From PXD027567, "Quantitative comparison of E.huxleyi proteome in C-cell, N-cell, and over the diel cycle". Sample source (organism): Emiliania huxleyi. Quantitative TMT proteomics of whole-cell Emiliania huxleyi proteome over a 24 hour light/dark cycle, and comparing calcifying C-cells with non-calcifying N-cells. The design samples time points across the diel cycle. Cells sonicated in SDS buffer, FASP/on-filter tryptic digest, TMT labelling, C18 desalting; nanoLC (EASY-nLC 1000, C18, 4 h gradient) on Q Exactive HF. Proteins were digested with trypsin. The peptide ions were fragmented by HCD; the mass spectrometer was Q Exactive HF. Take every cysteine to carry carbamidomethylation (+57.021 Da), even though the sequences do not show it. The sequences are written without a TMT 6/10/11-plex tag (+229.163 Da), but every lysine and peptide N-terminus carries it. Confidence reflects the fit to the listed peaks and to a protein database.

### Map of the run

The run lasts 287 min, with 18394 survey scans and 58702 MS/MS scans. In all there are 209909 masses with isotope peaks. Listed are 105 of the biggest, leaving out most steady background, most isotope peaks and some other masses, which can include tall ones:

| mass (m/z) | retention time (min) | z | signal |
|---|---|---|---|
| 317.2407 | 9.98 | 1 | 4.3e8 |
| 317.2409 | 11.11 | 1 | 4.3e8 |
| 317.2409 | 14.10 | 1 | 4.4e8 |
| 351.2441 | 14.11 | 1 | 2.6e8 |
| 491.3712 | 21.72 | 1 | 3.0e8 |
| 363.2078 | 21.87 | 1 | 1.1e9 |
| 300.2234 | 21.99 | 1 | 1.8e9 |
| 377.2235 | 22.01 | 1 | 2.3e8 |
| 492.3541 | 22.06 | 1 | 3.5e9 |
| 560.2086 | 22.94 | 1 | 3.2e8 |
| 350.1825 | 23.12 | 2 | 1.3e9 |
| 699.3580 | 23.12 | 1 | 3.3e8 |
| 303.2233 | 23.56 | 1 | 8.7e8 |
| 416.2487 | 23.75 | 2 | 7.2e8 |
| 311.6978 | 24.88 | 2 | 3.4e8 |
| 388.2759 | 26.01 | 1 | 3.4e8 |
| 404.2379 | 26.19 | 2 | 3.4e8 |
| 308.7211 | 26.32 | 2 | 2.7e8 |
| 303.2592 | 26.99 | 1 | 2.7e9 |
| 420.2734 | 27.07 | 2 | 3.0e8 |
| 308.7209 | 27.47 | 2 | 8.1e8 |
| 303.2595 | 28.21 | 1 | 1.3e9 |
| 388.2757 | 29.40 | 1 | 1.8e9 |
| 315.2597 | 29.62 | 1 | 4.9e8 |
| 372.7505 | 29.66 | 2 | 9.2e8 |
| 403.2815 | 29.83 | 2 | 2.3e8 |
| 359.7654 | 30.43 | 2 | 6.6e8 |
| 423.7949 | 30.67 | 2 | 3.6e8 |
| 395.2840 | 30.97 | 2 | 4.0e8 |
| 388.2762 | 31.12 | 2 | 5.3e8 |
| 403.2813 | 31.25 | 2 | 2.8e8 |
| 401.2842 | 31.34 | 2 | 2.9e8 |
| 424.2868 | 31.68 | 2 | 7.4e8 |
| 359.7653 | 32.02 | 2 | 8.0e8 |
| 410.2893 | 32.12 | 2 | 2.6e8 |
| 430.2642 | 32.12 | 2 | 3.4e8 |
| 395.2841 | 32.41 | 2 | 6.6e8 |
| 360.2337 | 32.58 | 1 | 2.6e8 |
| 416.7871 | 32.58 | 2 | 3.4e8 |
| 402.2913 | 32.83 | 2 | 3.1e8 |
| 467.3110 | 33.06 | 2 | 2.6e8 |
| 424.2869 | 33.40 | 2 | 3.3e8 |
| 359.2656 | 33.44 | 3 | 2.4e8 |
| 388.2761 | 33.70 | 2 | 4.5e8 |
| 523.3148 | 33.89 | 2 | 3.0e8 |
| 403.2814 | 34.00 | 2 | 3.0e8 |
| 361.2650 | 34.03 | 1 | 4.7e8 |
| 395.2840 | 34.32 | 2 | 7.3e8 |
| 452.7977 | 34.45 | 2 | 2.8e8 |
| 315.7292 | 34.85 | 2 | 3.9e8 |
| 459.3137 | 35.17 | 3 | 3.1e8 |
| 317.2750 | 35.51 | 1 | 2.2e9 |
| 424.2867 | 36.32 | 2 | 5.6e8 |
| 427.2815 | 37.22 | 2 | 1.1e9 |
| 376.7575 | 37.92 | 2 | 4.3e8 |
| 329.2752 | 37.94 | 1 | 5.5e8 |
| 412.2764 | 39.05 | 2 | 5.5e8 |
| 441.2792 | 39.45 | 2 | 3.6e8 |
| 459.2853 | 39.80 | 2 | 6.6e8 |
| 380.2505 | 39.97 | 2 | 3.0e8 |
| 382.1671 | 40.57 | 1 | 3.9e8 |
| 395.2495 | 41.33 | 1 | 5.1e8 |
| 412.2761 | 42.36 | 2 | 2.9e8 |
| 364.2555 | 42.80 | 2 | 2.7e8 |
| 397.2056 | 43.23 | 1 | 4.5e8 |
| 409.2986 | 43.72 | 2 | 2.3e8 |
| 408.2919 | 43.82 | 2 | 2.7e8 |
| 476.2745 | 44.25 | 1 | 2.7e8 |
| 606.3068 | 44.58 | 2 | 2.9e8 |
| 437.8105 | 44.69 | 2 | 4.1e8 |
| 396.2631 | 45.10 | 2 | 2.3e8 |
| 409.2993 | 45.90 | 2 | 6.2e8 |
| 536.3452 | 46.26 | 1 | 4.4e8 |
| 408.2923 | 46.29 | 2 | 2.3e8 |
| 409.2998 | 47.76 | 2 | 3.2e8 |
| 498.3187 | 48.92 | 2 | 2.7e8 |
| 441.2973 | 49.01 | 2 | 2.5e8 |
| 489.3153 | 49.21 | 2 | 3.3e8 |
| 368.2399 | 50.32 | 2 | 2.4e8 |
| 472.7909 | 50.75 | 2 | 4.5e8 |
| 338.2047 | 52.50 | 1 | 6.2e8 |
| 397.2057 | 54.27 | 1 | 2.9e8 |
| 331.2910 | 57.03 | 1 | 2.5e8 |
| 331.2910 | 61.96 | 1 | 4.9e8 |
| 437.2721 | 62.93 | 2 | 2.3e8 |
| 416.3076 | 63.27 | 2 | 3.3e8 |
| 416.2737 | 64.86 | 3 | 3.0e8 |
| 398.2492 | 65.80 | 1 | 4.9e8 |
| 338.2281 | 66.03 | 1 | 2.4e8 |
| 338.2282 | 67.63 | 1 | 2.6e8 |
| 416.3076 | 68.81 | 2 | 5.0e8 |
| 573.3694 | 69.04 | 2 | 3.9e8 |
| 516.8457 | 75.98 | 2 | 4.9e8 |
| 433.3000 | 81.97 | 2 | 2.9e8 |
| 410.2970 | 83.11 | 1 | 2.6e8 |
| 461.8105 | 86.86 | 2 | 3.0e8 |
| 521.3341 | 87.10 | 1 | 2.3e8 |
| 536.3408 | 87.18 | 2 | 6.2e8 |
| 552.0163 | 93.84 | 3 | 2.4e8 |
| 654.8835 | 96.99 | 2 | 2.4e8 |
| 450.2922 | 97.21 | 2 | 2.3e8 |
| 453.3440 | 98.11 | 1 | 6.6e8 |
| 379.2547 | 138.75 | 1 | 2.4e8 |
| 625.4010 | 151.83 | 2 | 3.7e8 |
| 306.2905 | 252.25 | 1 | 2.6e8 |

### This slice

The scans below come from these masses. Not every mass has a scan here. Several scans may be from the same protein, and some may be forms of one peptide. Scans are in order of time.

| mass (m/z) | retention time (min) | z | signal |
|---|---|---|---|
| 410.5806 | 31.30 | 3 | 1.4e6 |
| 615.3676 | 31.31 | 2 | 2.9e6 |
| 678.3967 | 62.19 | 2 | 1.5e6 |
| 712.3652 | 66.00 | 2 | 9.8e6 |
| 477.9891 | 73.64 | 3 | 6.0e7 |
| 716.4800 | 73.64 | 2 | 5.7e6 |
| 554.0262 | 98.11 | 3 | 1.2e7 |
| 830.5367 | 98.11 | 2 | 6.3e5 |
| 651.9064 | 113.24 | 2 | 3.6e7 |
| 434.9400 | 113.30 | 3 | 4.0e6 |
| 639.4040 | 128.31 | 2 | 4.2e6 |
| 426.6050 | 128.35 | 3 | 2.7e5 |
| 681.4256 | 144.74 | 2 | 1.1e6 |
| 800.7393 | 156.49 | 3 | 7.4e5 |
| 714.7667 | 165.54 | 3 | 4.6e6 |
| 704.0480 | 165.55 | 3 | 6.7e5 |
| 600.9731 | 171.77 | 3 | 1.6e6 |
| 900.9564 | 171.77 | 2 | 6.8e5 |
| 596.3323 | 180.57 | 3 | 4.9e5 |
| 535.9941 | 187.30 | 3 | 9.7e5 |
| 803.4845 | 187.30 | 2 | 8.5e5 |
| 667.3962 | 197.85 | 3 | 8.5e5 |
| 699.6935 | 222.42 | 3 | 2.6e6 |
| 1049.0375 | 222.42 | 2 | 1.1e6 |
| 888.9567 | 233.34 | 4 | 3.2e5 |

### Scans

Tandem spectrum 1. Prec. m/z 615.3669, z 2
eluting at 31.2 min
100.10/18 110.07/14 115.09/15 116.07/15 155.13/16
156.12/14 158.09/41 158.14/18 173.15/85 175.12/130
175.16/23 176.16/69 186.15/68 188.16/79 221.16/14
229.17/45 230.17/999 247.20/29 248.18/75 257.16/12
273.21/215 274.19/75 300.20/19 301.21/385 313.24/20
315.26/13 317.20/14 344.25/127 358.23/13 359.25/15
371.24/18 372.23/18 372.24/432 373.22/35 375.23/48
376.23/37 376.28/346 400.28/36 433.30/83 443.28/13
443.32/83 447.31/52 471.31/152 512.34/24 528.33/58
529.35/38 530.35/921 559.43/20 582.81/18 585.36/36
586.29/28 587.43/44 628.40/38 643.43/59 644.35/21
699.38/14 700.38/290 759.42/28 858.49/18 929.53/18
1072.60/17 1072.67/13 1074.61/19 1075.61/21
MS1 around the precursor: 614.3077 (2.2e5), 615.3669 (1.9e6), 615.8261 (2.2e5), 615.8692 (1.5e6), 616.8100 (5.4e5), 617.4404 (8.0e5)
Top candidate: AAVGGDPGK
How sure: 99%
Annotation: 376.28: y1, 433.30: y2, 530.35: y3, 759.42: y6, 858.49: y7, 929.53: y8, 301.21: b1, 372.24: b2, 471.31: b3, 528.33: b4, 585.36: b5, 700.38: b6, 359.25: y1-NH3, 512.34: y3-H2O, 273.21: a1, 344.25: a2, 443.32: a3, 230.17: intact tag

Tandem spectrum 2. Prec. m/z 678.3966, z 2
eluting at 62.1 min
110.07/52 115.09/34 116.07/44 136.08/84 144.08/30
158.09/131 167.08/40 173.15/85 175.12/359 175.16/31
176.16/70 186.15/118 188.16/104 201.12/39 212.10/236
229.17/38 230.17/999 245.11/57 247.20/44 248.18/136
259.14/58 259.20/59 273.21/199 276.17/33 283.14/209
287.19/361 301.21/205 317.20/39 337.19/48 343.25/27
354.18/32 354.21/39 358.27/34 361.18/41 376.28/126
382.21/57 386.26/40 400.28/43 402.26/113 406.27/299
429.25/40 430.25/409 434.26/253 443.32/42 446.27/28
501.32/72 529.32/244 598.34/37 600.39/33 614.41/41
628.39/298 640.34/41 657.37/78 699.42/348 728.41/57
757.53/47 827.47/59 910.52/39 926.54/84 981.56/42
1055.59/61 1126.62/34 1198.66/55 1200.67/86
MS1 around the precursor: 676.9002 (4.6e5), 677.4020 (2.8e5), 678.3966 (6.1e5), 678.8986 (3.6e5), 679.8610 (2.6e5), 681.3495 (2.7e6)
Top candidate: AEVVAPNAVTR
How sure: 99%
Annotation: 175.12: y1, 276.17: y2, 446.27: y4, 657.37: y6, 728.41: y7, 827.47: y8, 926.54: y9, 1055.59: y10, 301.21: b1, 430.25: b2, 529.32: b3, 628.39: b4, 699.42: b5, 910.52: b7, 981.56: b8, 158.09: y1-NH3, 259.14: y2-NH3, 429.25: y4-NH3, 640.34: y6-NH3, 273.21: a1, 402.26: a2, 501.32: a3, 600.39: a4, 201.12: int. VT, 212.10: int. PN, 283.14: int. APN, 354.18: int. APNA, 382.21: int. VAPN, 230.17: intact tag

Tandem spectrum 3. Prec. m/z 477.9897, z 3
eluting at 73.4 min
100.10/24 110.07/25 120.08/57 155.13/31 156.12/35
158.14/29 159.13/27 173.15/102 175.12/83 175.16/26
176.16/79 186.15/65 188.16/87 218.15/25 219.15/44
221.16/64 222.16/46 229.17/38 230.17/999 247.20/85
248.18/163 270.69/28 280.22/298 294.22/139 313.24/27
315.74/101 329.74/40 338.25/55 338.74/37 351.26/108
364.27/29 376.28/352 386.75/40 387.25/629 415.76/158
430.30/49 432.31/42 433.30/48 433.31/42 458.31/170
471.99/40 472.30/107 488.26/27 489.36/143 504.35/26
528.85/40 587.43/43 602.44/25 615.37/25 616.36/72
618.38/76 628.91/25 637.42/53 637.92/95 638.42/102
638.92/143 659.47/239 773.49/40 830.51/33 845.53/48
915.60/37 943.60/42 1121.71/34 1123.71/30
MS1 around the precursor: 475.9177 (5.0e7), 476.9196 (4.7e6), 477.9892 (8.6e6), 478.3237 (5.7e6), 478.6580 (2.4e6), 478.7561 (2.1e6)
Top candidate: KADGLLK
How sure: 99%
Annotation: 376.28: y1, 489.36: y2, 602.44: y3, 659.47: y4, 845.53: y6, 587.43: b1, 294.22: b1²⁺, 329.74: b2²⁺, 773.49: b3, 387.25: b3²⁺, 830.51: b4, 415.76: b4²⁺, 943.60: b5, 472.30: b5²⁺, 528.85: b6²⁺, 915.60: a5, 471.99: precursor-H2O³⁺, 230.17: intact tag

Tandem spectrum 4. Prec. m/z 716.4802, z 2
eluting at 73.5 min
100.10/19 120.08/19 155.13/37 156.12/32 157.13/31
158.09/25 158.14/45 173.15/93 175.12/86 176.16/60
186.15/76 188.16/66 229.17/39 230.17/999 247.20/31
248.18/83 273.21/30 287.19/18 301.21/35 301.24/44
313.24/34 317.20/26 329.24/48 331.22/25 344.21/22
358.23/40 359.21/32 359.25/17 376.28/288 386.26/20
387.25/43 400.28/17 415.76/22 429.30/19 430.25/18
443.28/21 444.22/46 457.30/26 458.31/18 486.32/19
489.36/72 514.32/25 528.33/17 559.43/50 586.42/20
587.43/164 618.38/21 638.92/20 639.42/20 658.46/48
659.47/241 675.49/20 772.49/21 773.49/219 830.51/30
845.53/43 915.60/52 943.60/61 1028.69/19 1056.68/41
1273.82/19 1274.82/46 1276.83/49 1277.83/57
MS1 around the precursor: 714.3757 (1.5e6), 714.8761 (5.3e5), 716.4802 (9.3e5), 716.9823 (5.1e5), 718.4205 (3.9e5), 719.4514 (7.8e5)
The same neutral mass as scan 3, in a different charge state and at about the same time. Shared peaks include scan 3's b3, b4, b4²⁺, b5, y1, y2, y4 and y6.
Top candidate: KADGLLK
How sure: 99%
Annotation: 376.28: y1, 489.36: y2, 659.47: y4, 845.53: y6, 587.43: b1, 658.46: b2, 773.49: b3, 830.51: b4, 415.76: b4²⁺, 943.60: b5, 1056.68: b6, 359.25: y1-NH3, 559.43: a1, 915.60: a5, 1028.69: a6, 230.17: intact tag

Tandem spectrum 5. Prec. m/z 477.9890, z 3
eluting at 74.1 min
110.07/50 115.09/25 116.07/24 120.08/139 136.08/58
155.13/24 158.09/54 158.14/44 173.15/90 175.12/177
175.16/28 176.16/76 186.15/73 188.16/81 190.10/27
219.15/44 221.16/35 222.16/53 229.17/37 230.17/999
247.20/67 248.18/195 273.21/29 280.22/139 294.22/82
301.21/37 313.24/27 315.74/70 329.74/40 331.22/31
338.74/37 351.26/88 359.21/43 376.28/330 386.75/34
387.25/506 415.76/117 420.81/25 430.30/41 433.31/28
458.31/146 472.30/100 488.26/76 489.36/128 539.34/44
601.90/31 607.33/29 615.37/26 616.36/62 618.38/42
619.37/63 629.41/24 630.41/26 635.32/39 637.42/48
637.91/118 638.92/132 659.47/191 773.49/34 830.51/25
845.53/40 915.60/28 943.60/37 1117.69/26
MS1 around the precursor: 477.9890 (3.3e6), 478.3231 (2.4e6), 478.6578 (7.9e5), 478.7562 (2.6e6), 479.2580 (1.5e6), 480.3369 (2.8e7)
Same neutral mass as scan 4, in a different charge state. Recurring here: scan 4's b3, b4, b4²⁺, b5, y1, y2, y4 and y6.
Top candidate: KADGLLK
How sure: 99%
Annotation: 376.28: y1, 489.36: y2, 659.47: y4, 845.53: y6, 294.22: b1²⁺, 329.74: b2²⁺, 773.49: b3, 387.25: b3²⁺, 830.51: b4, 415.76: b4²⁺, 943.60: b5, 472.30: b5²⁺, 915.60: a5, 230.17: intact tag

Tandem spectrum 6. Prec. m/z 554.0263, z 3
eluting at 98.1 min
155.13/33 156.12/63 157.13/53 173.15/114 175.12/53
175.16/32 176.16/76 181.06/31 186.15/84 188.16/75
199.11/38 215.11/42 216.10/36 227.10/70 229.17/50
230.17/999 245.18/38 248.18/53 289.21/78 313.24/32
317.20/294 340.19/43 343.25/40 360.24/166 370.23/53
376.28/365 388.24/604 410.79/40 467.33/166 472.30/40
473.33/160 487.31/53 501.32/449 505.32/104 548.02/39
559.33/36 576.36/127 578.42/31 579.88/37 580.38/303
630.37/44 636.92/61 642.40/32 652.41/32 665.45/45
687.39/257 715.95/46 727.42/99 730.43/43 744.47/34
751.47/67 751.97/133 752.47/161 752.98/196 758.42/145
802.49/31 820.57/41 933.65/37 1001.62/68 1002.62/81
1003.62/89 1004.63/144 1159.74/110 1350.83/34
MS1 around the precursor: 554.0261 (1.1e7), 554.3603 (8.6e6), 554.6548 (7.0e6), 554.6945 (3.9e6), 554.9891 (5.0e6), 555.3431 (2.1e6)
Top candidate: SALPELSKK
How sure: 99%
Annotation: 376.28: y1, 820.57: y3, 410.79: y3²⁺, 933.65: y4, 467.33: y4²⁺, 1159.74: y6, 580.38: y6²⁺, 636.92: y7²⁺, 317.20: b1, 388.24: b2, 501.32: b3, 727.42: b5, 370.23: b2-H2O, 289.21: a1, 360.24: a2, 473.33: a3, 548.02: precursor-H2O³⁺, 199.11: int. PE-CO, 227.10: int. PE, 340.19: int. LPE, 230.17: intact tag

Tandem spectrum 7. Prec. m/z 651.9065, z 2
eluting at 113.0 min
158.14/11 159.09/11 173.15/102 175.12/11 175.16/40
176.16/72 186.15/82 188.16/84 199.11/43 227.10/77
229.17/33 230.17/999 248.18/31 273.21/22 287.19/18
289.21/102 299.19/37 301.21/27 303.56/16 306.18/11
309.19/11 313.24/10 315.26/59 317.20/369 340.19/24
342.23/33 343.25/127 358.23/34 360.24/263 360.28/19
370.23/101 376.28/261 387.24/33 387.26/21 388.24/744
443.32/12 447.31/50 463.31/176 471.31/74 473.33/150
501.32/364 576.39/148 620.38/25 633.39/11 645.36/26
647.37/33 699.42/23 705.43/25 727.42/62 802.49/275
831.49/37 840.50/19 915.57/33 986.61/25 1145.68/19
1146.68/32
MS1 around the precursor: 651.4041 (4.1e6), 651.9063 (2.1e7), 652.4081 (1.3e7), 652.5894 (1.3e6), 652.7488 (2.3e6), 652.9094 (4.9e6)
Against scan 6, this peptide measures about 357.26 Da lighter. Shared peaks include scan 6's b1, b2, b3, b5 and y1. Shifted by that mass: that scan's y3 to 463.31 (y2 here), y4 to 576.39 (y3 here), y6 to 802.49 (y5 here).
Top candidate: SALPELSK
How sure: 99%
Annotation: 376.28: y1, 463.31: y2, 576.39: y3, 705.43: y4, 802.49: y5, 915.57: y6, 986.61: y7, 317.20: b1, 388.24: b2, 501.32: b3, 727.42: b5, 840.50: b6, 370.23: b2-H2O, 289.21: a1, 360.24: a2, 473.33: a3, 699.42: a5, 199.11: int. PE-CO, 227.10: int. PE, 340.19: int. LPE, 230.17: intact tag

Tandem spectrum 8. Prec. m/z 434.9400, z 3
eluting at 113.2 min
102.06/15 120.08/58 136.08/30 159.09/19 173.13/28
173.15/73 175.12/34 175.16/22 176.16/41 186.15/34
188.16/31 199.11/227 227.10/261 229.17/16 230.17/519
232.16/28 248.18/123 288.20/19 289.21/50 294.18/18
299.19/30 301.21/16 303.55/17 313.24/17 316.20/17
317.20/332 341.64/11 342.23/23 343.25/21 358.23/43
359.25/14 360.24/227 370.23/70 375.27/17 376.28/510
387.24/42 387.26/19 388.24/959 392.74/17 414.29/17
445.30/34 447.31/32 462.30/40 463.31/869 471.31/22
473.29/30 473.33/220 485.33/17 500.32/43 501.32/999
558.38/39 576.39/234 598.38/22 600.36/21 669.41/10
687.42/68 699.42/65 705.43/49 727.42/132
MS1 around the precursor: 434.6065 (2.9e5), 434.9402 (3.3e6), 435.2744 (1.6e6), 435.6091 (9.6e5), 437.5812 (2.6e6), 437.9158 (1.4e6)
Same neutral mass as scan 7, at another charge and at about the same time. Recurring here: scan 7's b1, b2, b3, b5, y1, y2, y3 and y4.
Top candidate: SALPELSK
How sure: 99%
Annotation: 376.28: y1, 463.31: y2, 232.16: y2²⁺, 576.39: y3, 705.43: y4, 317.20: b1, 388.24: b2, 501.32: b3, 598.38: b4, 727.42: b5, 359.25: y1-NH3, 445.30: y2-H2O, 558.38: y3-H2O, 687.42: y4-H2O, 392.74: y5-H2O²⁺, 370.23: b2-H2O, 289.21: a1, 360.24: a2, 473.33: a3, 699.42: a5, 199.11: int. PE-CO, 227.10: int. PE, 102.06: imm E, 230.17: intact tag

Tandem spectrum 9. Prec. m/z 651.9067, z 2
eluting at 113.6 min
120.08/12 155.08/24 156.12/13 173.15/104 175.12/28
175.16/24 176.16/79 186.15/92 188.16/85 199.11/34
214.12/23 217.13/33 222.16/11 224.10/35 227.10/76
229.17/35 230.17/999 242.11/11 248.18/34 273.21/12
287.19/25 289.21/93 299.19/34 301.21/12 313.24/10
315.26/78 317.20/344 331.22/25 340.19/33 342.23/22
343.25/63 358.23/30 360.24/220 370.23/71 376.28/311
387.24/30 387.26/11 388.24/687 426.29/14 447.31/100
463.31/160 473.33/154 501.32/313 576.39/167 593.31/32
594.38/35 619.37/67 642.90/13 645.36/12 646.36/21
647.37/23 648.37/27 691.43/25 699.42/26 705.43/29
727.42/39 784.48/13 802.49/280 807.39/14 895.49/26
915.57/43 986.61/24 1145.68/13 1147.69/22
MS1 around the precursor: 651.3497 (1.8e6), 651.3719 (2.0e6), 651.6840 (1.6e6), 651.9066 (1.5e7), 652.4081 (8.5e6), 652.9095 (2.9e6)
Same precursor as scan 7. Shared peaks include that scan's b5, y1, y2, y3, y4, y5, y6 and y7.
Top candidate: SALPELSK
How sure: 99%
Annotation: 376.28: y1, 463.31: y2, 576.39: y3, 705.43: y4, 802.49: y5, 915.57: y6, 986.61: y7, 317.20: b1, 388.24: b2, 501.32: b3, 727.42: b5, 784.48: y5-H2O, 370.23: b2-H2O, 289.21: a1, 360.24: a2, 473.33: a3, 699.42: a5, 642.90: precursor-H2O²⁺, 199.11: int. PE-CO, 227.10: int. PE, 340.19: int. LPE, 230.17: intact tag

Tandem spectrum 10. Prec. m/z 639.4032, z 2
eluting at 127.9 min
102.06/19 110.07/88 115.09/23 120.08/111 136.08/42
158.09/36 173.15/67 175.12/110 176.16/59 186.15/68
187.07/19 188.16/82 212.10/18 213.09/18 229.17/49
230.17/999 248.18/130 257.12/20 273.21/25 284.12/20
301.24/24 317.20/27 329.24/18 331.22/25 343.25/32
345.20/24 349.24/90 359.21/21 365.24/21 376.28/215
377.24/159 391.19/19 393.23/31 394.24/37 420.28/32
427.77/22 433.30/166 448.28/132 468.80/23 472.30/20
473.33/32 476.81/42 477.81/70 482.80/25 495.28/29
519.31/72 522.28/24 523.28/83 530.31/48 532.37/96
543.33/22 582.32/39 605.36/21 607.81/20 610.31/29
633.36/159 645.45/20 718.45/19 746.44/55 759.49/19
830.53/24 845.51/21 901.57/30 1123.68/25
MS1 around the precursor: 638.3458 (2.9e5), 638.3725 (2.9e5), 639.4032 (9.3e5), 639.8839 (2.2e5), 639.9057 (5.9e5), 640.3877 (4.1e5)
Top candidate: FAANIVGK
How sure: 99%
Annotation: 376.28: y1, 433.30: y2, 532.37: y3, 645.45: y4, 759.49: y5, 830.53: y6, 901.57: y7, 377.24: b1, 448.28: b2, 519.31: b3, 633.36: b4, 746.44: b5, 845.51: b6, 349.24: a1, 420.28: a2, 605.36: a4, 718.45: a5, 257.12: int. AAN, 120.08: imm F, 230.17: intact tag

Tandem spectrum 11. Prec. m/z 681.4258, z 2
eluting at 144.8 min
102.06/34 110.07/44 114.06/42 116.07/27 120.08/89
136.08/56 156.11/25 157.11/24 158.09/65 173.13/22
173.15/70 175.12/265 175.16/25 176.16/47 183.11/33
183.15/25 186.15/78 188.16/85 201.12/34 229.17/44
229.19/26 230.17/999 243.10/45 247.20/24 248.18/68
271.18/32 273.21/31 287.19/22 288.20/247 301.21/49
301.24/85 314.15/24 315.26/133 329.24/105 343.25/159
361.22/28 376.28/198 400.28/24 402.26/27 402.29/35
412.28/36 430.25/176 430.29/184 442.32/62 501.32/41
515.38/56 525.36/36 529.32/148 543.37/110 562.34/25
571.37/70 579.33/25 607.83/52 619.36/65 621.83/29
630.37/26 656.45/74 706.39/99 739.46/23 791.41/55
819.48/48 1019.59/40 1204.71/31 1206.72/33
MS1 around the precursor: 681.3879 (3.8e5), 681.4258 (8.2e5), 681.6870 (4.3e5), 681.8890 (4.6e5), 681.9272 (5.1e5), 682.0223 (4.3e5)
Top candidate: LSLLSGGEK
How sure: 99%
Annotation: 376.28: y1, 562.34: y3, 619.36: y4, 706.39: y5, 819.48: y6, 1019.59: y8, 343.25: b1, 430.29: b2, 543.37: b3, 656.45: b4, 412.28: b2-H2O, 525.36: b3-H2O, 315.26: a1, 402.29: a2, 515.38: a3, 102.06: imm E, 230.17: intact tag

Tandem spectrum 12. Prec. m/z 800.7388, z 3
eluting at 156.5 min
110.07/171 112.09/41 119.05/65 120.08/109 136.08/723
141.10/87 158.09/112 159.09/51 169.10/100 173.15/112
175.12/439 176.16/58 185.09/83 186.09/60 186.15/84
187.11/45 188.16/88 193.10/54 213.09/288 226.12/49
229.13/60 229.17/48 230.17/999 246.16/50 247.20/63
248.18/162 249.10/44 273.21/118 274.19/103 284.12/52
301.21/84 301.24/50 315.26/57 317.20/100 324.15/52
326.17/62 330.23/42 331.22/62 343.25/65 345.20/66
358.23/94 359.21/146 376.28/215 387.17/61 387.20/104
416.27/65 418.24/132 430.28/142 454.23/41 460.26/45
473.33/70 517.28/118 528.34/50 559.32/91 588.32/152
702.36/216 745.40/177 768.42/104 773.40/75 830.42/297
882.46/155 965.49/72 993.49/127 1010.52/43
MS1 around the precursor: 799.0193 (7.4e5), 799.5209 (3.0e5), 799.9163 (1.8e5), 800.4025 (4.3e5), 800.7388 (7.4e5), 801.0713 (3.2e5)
Top candidate: ETGANAGYAPDLQHWEAIAR picked at isotope +1
How sure: 99%
Annotation: 175.12: y1, 246.16: y2, 430.28: y4, 559.32: y5, 745.40: y6, 882.46: y7, 1010.52: y8, 359.21: b1, 460.26: b2, 517.28: b3, 588.32: b4, 702.36: b5, 773.40: b6, 830.42: b7, 993.49: b8, 158.09: y1-NH3, 229.13: y2-NH3, 331.22: a1, 965.49: a8, 141.10: int. AP-CO, 169.10: int. AP, 185.09: int. PD-CO, 186.09: int. AN, 213.09: int. PD, 284.12: int. APD, 324.15: int. HW, 326.17: int. PDL, 387.17: int. WEA, 454.23: int. PDLQ, 110.07: imm H, 112.09: imm R-NH3, 136.08: imm Y, 159.09: imm W, 230.17: intact tag

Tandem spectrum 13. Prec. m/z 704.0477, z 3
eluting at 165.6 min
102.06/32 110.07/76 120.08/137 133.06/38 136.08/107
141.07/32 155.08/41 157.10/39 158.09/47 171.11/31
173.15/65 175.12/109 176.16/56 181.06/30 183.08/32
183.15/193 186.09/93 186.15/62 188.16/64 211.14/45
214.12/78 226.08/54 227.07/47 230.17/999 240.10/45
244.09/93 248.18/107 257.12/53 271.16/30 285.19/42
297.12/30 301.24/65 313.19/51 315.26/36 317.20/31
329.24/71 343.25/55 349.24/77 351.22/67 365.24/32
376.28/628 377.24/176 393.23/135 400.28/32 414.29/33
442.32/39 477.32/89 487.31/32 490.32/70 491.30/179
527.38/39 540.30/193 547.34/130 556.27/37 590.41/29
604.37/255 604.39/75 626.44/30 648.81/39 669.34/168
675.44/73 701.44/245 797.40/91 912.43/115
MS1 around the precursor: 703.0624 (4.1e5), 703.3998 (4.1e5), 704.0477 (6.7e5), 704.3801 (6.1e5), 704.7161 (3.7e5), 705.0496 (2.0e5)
Top candidate: YFEQDQANALPLDK
How sure: 99%
Annotation: 376.28: y1, 491.30: y2, 604.39: y3, 701.44: y4, 351.22: y4²⁺, 393.23: b1, 540.30: b2, 669.34: b3, 797.40: b4, 912.43: b5, 365.24: a1, 257.12: int. ANA, 102.06: imm E, 120.08: imm F, 136.08: imm Y, 230.17: intact tag

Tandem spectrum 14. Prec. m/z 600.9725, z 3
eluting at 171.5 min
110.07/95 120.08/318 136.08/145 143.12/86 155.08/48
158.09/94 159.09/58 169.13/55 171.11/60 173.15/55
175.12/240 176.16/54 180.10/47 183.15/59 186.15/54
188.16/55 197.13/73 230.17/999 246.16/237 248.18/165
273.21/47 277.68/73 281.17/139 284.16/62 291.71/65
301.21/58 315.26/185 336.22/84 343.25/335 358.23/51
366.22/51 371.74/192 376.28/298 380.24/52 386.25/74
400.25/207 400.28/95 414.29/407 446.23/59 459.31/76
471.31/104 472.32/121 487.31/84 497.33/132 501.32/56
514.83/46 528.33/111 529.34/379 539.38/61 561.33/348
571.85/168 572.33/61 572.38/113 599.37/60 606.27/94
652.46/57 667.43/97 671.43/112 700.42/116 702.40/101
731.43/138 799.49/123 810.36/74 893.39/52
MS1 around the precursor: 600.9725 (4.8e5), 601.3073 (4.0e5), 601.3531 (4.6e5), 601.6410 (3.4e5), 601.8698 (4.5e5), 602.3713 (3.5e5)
Top candidate: LAM(+15.99)IGIM(+15.99)GFCAEAR
How sure: 99%
Annotation: 175.12: y1, 246.16: y2, 446.23: y4, 606.27: y5, 810.36: y7, 343.25: b1, 414.29: b2, 561.33: b3, 731.43: b5, 158.09: y1-NH3, 893.39: y8-CH4SO, 497.33: b3-CH4SO, 667.43: b5-CH4SO, 315.26: a1, 120.08: imm F, 230.17: intact tag

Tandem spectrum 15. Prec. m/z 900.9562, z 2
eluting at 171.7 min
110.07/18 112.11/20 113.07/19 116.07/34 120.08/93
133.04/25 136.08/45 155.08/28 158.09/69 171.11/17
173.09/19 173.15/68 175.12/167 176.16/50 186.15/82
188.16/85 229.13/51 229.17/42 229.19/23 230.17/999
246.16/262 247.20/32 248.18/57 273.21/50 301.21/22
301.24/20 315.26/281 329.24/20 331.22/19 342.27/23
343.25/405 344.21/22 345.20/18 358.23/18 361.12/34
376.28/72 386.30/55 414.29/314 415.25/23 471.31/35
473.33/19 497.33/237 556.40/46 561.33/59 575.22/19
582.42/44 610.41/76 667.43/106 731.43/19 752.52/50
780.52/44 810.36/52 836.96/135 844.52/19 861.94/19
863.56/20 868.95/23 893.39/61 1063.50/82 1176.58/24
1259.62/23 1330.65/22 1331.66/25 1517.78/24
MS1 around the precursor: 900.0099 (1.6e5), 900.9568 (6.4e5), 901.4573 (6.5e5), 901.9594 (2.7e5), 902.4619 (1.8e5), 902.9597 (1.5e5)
Same neutral mass as scan 14, at another charge and at about the same time. Recurring here: scan 14's b1, b2, b3, b5, y1, y2 and y7.
Top candidate: LAM(+15.99)IGIM(+15.99)GFCAEAR
How sure: 99%
Annotation: 175.12: y1, 246.16: y2, 810.36: y7, 343.25: b1, 414.29: b2, 561.33: b3, 731.43: b5, 844.52: b6, 158.09: y1-NH3, 229.13: y2-NH3, 893.39: y8-CH4SO, 1063.50: y10-CH4SO, 1176.58: y11-CH4SO, 497.33: b3-CH4SO, 610.41: b4-CH4SO, 667.43: b5-CH4SO, 780.52: b6-CH4SO, 315.26: a1, 386.30: a2, 868.95: precursor-CH4SO²⁺, 361.12: int. CAE, 120.08: imm F, 133.04: imm C(cam), 230.17: intact tag

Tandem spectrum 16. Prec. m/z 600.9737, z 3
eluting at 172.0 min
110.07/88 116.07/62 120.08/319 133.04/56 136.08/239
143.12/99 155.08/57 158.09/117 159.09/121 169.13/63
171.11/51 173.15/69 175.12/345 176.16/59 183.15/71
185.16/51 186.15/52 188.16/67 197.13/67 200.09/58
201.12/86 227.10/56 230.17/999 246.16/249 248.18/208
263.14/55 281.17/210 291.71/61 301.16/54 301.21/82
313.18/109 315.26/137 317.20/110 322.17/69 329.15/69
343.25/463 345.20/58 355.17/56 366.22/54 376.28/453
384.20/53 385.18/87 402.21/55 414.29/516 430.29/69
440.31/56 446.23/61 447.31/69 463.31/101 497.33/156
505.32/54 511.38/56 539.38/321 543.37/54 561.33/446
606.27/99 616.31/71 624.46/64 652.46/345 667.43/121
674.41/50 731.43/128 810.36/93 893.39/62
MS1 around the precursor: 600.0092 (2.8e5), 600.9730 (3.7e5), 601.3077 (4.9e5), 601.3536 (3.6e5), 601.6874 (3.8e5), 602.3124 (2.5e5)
Same neutral mass as scan 15, in a different charge state and at about the same time. Shared peaks include that scan's b1, b2, b3, b5, y1, y2 and y7.
Top candidate: LAM(+15.99)IGIM(+15.99)GFCAEAR
How sure: 99%
Annotation: 175.12: y1, 246.16: y2, 446.23: y4, 606.27: y5, 810.36: y7, 343.25: b1, 414.29: b2, 561.33: b3, 674.41: b4, 731.43: b5, 158.09: y1-NH3, 893.39: y8-CH4SO, 497.33: b3-CH4SO, 667.43: b5-CH4SO, 315.26: a1, 120.08: imm F, 133.04: imm C(cam), 230.17: intact tag

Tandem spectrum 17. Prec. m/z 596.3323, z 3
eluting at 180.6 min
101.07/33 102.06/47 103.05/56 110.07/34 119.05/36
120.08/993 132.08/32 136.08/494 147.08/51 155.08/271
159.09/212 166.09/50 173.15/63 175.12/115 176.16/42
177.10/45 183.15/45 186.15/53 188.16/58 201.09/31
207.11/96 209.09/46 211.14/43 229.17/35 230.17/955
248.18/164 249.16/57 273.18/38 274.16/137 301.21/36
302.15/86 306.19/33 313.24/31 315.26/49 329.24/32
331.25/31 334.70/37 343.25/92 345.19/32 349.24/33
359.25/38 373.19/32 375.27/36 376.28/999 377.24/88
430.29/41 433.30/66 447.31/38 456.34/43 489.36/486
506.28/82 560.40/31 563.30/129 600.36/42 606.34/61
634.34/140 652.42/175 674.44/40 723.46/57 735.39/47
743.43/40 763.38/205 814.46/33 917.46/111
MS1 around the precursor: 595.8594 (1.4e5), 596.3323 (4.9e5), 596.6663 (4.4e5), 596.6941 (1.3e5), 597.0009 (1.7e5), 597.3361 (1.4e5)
Top candidate: FEGAEPGFAYLK
How sure: 99%
Annotation: 376.28: y1, 489.36: y2, 652.42: y3, 723.46: y4, 377.24: b1, 506.28: b2, 563.30: b3, 634.34: b4, 763.38: b5, 917.46: b7, 359.25: y1-NH3, 349.24: a1, 606.34: a4, 735.39: a5, 155.08: int. PG, 201.09: int. AE, 302.15: int. PGF, 373.19: int. PGFA, 102.06: imm E, 120.08: imm F, 136.08: imm Y, 230.17: intact tag

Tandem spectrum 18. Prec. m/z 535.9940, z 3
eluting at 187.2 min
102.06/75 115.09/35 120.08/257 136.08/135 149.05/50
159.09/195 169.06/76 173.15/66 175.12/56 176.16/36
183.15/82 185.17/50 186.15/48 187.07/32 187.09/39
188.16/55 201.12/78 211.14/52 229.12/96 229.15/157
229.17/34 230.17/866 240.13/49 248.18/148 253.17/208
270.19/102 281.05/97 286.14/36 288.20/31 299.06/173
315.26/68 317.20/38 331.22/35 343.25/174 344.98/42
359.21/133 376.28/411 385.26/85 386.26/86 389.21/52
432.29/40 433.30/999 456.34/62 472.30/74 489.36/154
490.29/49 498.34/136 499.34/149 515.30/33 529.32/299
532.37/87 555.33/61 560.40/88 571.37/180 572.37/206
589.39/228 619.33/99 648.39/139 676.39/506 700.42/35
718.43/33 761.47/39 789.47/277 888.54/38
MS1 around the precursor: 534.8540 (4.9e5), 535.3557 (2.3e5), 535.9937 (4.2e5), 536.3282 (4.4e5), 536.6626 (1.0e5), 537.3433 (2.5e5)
Top candidate: EIGFLVEGVGK
How sure: 99%
Annotation: 376.28: y1, 433.30: y2, 532.37: y3, 589.39: y4, 718.43: y5, 359.21: b1, 472.30: b2, 529.32: b3, 676.39: b4, 789.47: b5, 888.54: b6, 700.42: y5-H2O, 331.22: a1, 648.39: a4, 761.47: a5, 169.06: int. EG-H2O, 187.07: int. EG, 201.12: int. VE-CO, 229.12: int. VE, 286.14: int. VEG, 102.06: imm E, 120.08: imm F, 230.17: intact tag

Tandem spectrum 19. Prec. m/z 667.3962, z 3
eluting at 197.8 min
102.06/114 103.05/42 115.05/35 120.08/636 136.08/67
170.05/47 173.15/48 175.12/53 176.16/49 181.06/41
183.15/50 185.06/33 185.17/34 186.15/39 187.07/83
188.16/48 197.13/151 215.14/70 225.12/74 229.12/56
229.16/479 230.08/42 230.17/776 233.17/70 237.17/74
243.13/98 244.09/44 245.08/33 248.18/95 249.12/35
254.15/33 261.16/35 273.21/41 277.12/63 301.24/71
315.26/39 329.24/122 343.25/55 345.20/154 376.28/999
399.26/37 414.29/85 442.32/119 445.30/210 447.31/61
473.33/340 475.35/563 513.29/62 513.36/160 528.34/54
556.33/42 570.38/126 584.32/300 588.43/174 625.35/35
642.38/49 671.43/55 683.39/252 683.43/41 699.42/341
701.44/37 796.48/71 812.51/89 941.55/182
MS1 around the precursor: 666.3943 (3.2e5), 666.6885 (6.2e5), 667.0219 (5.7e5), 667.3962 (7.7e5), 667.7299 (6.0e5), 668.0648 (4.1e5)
Top candidate: VLAGELELDGGEIVK
How sure: 99%
Annotation: 376.28: y1, 475.35: y2, 588.43: y3, 329.24: b1, 442.32: b2, 513.36: b3, 570.38: b4, 699.42: b5, 812.51: b6, 941.55: b7, 642.38: y10-H2O²⁺, 301.24: a1, 671.43: a5, 230.08: int. DGG, 244.09: int. GGE, 102.06: imm E, 230.17: intact tag

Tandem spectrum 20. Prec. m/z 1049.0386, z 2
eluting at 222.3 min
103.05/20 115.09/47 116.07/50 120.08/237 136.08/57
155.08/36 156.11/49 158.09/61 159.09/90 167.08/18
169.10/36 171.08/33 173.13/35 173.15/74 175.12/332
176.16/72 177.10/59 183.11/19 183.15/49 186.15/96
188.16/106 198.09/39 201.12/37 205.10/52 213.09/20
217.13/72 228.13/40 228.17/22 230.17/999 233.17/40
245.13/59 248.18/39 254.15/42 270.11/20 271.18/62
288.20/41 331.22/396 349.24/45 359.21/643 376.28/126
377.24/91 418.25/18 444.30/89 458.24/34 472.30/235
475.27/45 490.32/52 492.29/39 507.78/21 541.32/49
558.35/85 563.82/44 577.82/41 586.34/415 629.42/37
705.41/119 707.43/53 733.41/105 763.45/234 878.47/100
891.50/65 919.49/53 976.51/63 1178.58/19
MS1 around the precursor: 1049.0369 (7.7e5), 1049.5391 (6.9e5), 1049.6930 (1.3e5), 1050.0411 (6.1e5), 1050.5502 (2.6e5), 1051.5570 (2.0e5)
Top candidate: ELNFWGAGDDATVGFLR
How sure: 99%
Annotation: 175.12: y1, 288.20: y2, 492.29: y4, 763.45: y7, 878.47: y8, 1178.58: y12, 359.21: b1, 472.30: b2, 586.34: b3, 733.41: b4, 919.49: b5, 976.51: b6, 158.09: y1-NH3, 271.18: y2-NH3, 418.25: y3-NH3, 475.27: y4-NH3, 331.22: a1, 444.30: a2, 558.35: a3, 705.41: a4, 891.50: a5, 173.13: int. TV-CO, 177.10: int. GF-CO, 183.11: int. TV-H2O, 201.12: int. TV, 205.10: int. GF, 228.13: int. LN, 120.08: imm F, 159.09: imm W, 230.17: intact tag

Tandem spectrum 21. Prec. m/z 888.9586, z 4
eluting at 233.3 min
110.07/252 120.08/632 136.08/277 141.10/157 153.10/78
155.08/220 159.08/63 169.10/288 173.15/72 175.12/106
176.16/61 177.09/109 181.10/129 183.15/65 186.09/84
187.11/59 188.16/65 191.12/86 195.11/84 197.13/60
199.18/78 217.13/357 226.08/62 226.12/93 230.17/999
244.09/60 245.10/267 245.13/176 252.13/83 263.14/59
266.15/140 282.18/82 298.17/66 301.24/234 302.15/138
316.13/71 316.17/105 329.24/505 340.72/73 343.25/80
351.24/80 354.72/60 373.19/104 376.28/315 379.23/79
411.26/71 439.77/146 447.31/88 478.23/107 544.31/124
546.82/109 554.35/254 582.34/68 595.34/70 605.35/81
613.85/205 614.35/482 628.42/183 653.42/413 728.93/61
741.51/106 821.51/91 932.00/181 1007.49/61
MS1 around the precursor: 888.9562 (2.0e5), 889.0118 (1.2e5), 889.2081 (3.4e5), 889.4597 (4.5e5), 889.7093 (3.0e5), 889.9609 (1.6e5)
Top candidate: VPGAVPALSNIAHYAGDPM(+15.99)APFAANFHLPGFAS
How sure: 90%
Annotation: 177.09: y2, 478.23: y5, 329.24: b1, 554.35: b4, 653.42: b5, 821.51: b7, 728.93: b13²⁺, 932.00: b17²⁺, 159.08: y2-H2O, 301.24: a1, 226.12: int. PGA, 244.09: int. AGD, 282.18: int. PAL, 302.15: int. PGF, 316.13: int. PM(+15.99)A, 316.17: int. APF, 373.19: int. PGFA, 110.07: imm H, 120.08: imm F, 136.08: imm Y, 230.17: intact tag

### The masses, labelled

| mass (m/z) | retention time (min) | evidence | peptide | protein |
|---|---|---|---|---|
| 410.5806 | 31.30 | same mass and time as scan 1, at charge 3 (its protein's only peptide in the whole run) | AAVGGDPGK | Uncharacterized protein (A0A7S3WDH2) (rests on one peptide) |
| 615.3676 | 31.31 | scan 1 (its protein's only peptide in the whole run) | AAVGGDPGK | Uncharacterized protein (A0A7S3WDH2) (rests on one peptide) |
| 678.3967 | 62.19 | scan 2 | AEVVAPNAVTR | ABC transporter domain-containing protein (R1C1K9) |
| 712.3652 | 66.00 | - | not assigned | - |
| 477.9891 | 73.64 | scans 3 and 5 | KADGLLK | Lhcf17 |
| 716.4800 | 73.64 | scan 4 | KADGLLK | Lhcf17 |
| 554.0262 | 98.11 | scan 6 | SALPELSKK | Lhcf17 |
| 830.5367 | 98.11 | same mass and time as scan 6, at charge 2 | SALPELSKK | Lhcf17 |
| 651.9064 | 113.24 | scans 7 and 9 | SALPELSK | Lhcf17 |
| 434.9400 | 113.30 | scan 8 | SALPELSK | Lhcf17 |
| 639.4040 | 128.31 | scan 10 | FAANIVGK | UDP-glucose 6-dehydrogenase (R1F2Z5) |
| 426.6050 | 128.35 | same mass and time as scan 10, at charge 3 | FAANIVGK | UDP-glucose 6-dehydrogenase (R1F2Z5) |
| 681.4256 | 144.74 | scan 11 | LSLLSGGEK | ABC transporter domain-containing protein (R1C1K9) |
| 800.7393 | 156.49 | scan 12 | ETGANAGYAPDLQHWEAIAR picked at isotope +1 | UDP-glucose 6-dehydrogenase (R1F2Z5) |
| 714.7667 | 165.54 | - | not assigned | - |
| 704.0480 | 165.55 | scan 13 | YFEQDQANALPLDK | ABC transporter domain-containing protein (R1C1K9) |
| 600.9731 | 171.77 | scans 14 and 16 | LAM(+15.99)IGIM(+15.99)GFCAEAR | Lhcf17 |
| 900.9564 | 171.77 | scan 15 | LAM(+15.99)IGIM(+15.99)GFCAEAR | Lhcf17 |
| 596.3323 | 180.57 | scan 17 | FEGAEPGFAYLK | ABC transporter domain-containing protein (R1C1K9) |
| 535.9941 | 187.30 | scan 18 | EIGFLVEGVGK | UDP-glucose 6-dehydrogenase (R1F2Z5) |
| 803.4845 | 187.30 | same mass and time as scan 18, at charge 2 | EIGFLVEGVGK | UDP-glucose 6-dehydrogenase (R1F2Z5) |
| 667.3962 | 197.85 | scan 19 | VLAGELELDGGEIVK | ABC transporter domain-containing protein (R1C1K9) |
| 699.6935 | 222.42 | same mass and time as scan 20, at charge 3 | ELNFWGAGDDATVGFLR | Lhcf17 |
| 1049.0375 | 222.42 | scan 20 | ELNFWGAGDDATVGFLR | Lhcf17 |
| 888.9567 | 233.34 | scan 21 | VPGAVPALSNIAHYAGDPM(+15.99)APFAANFHLPGFAS | Lhcf17 |

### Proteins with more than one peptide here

- Scans 2, 11, 13, 17 and 19: 5 peptides of ABC transporter domain-containing protein (EMIHUDRAFT_464368, R1C1K9). These scans cover residues 339-350, 393-407, 769-793 and 831-839 of its 986 residues.
- Scans 3, 4, 5, 6, 7, 8, 9, 14, 15, 16, 20 and 21: 6 peptides of Light harvesting protein (Lhcf17, R1FP66). These scans cover residues 29-37, 52-68, 185-191 and 198-244 of its 244 residues.
- Scans 10, 12 and 18: 3 peptides of UDP-glucose 6-dehydrogenase (EMIHUDRAFT_443171, R1F2Z5). These scans cover residues 95-114, 321-328 and 453-463 of its 470 residues.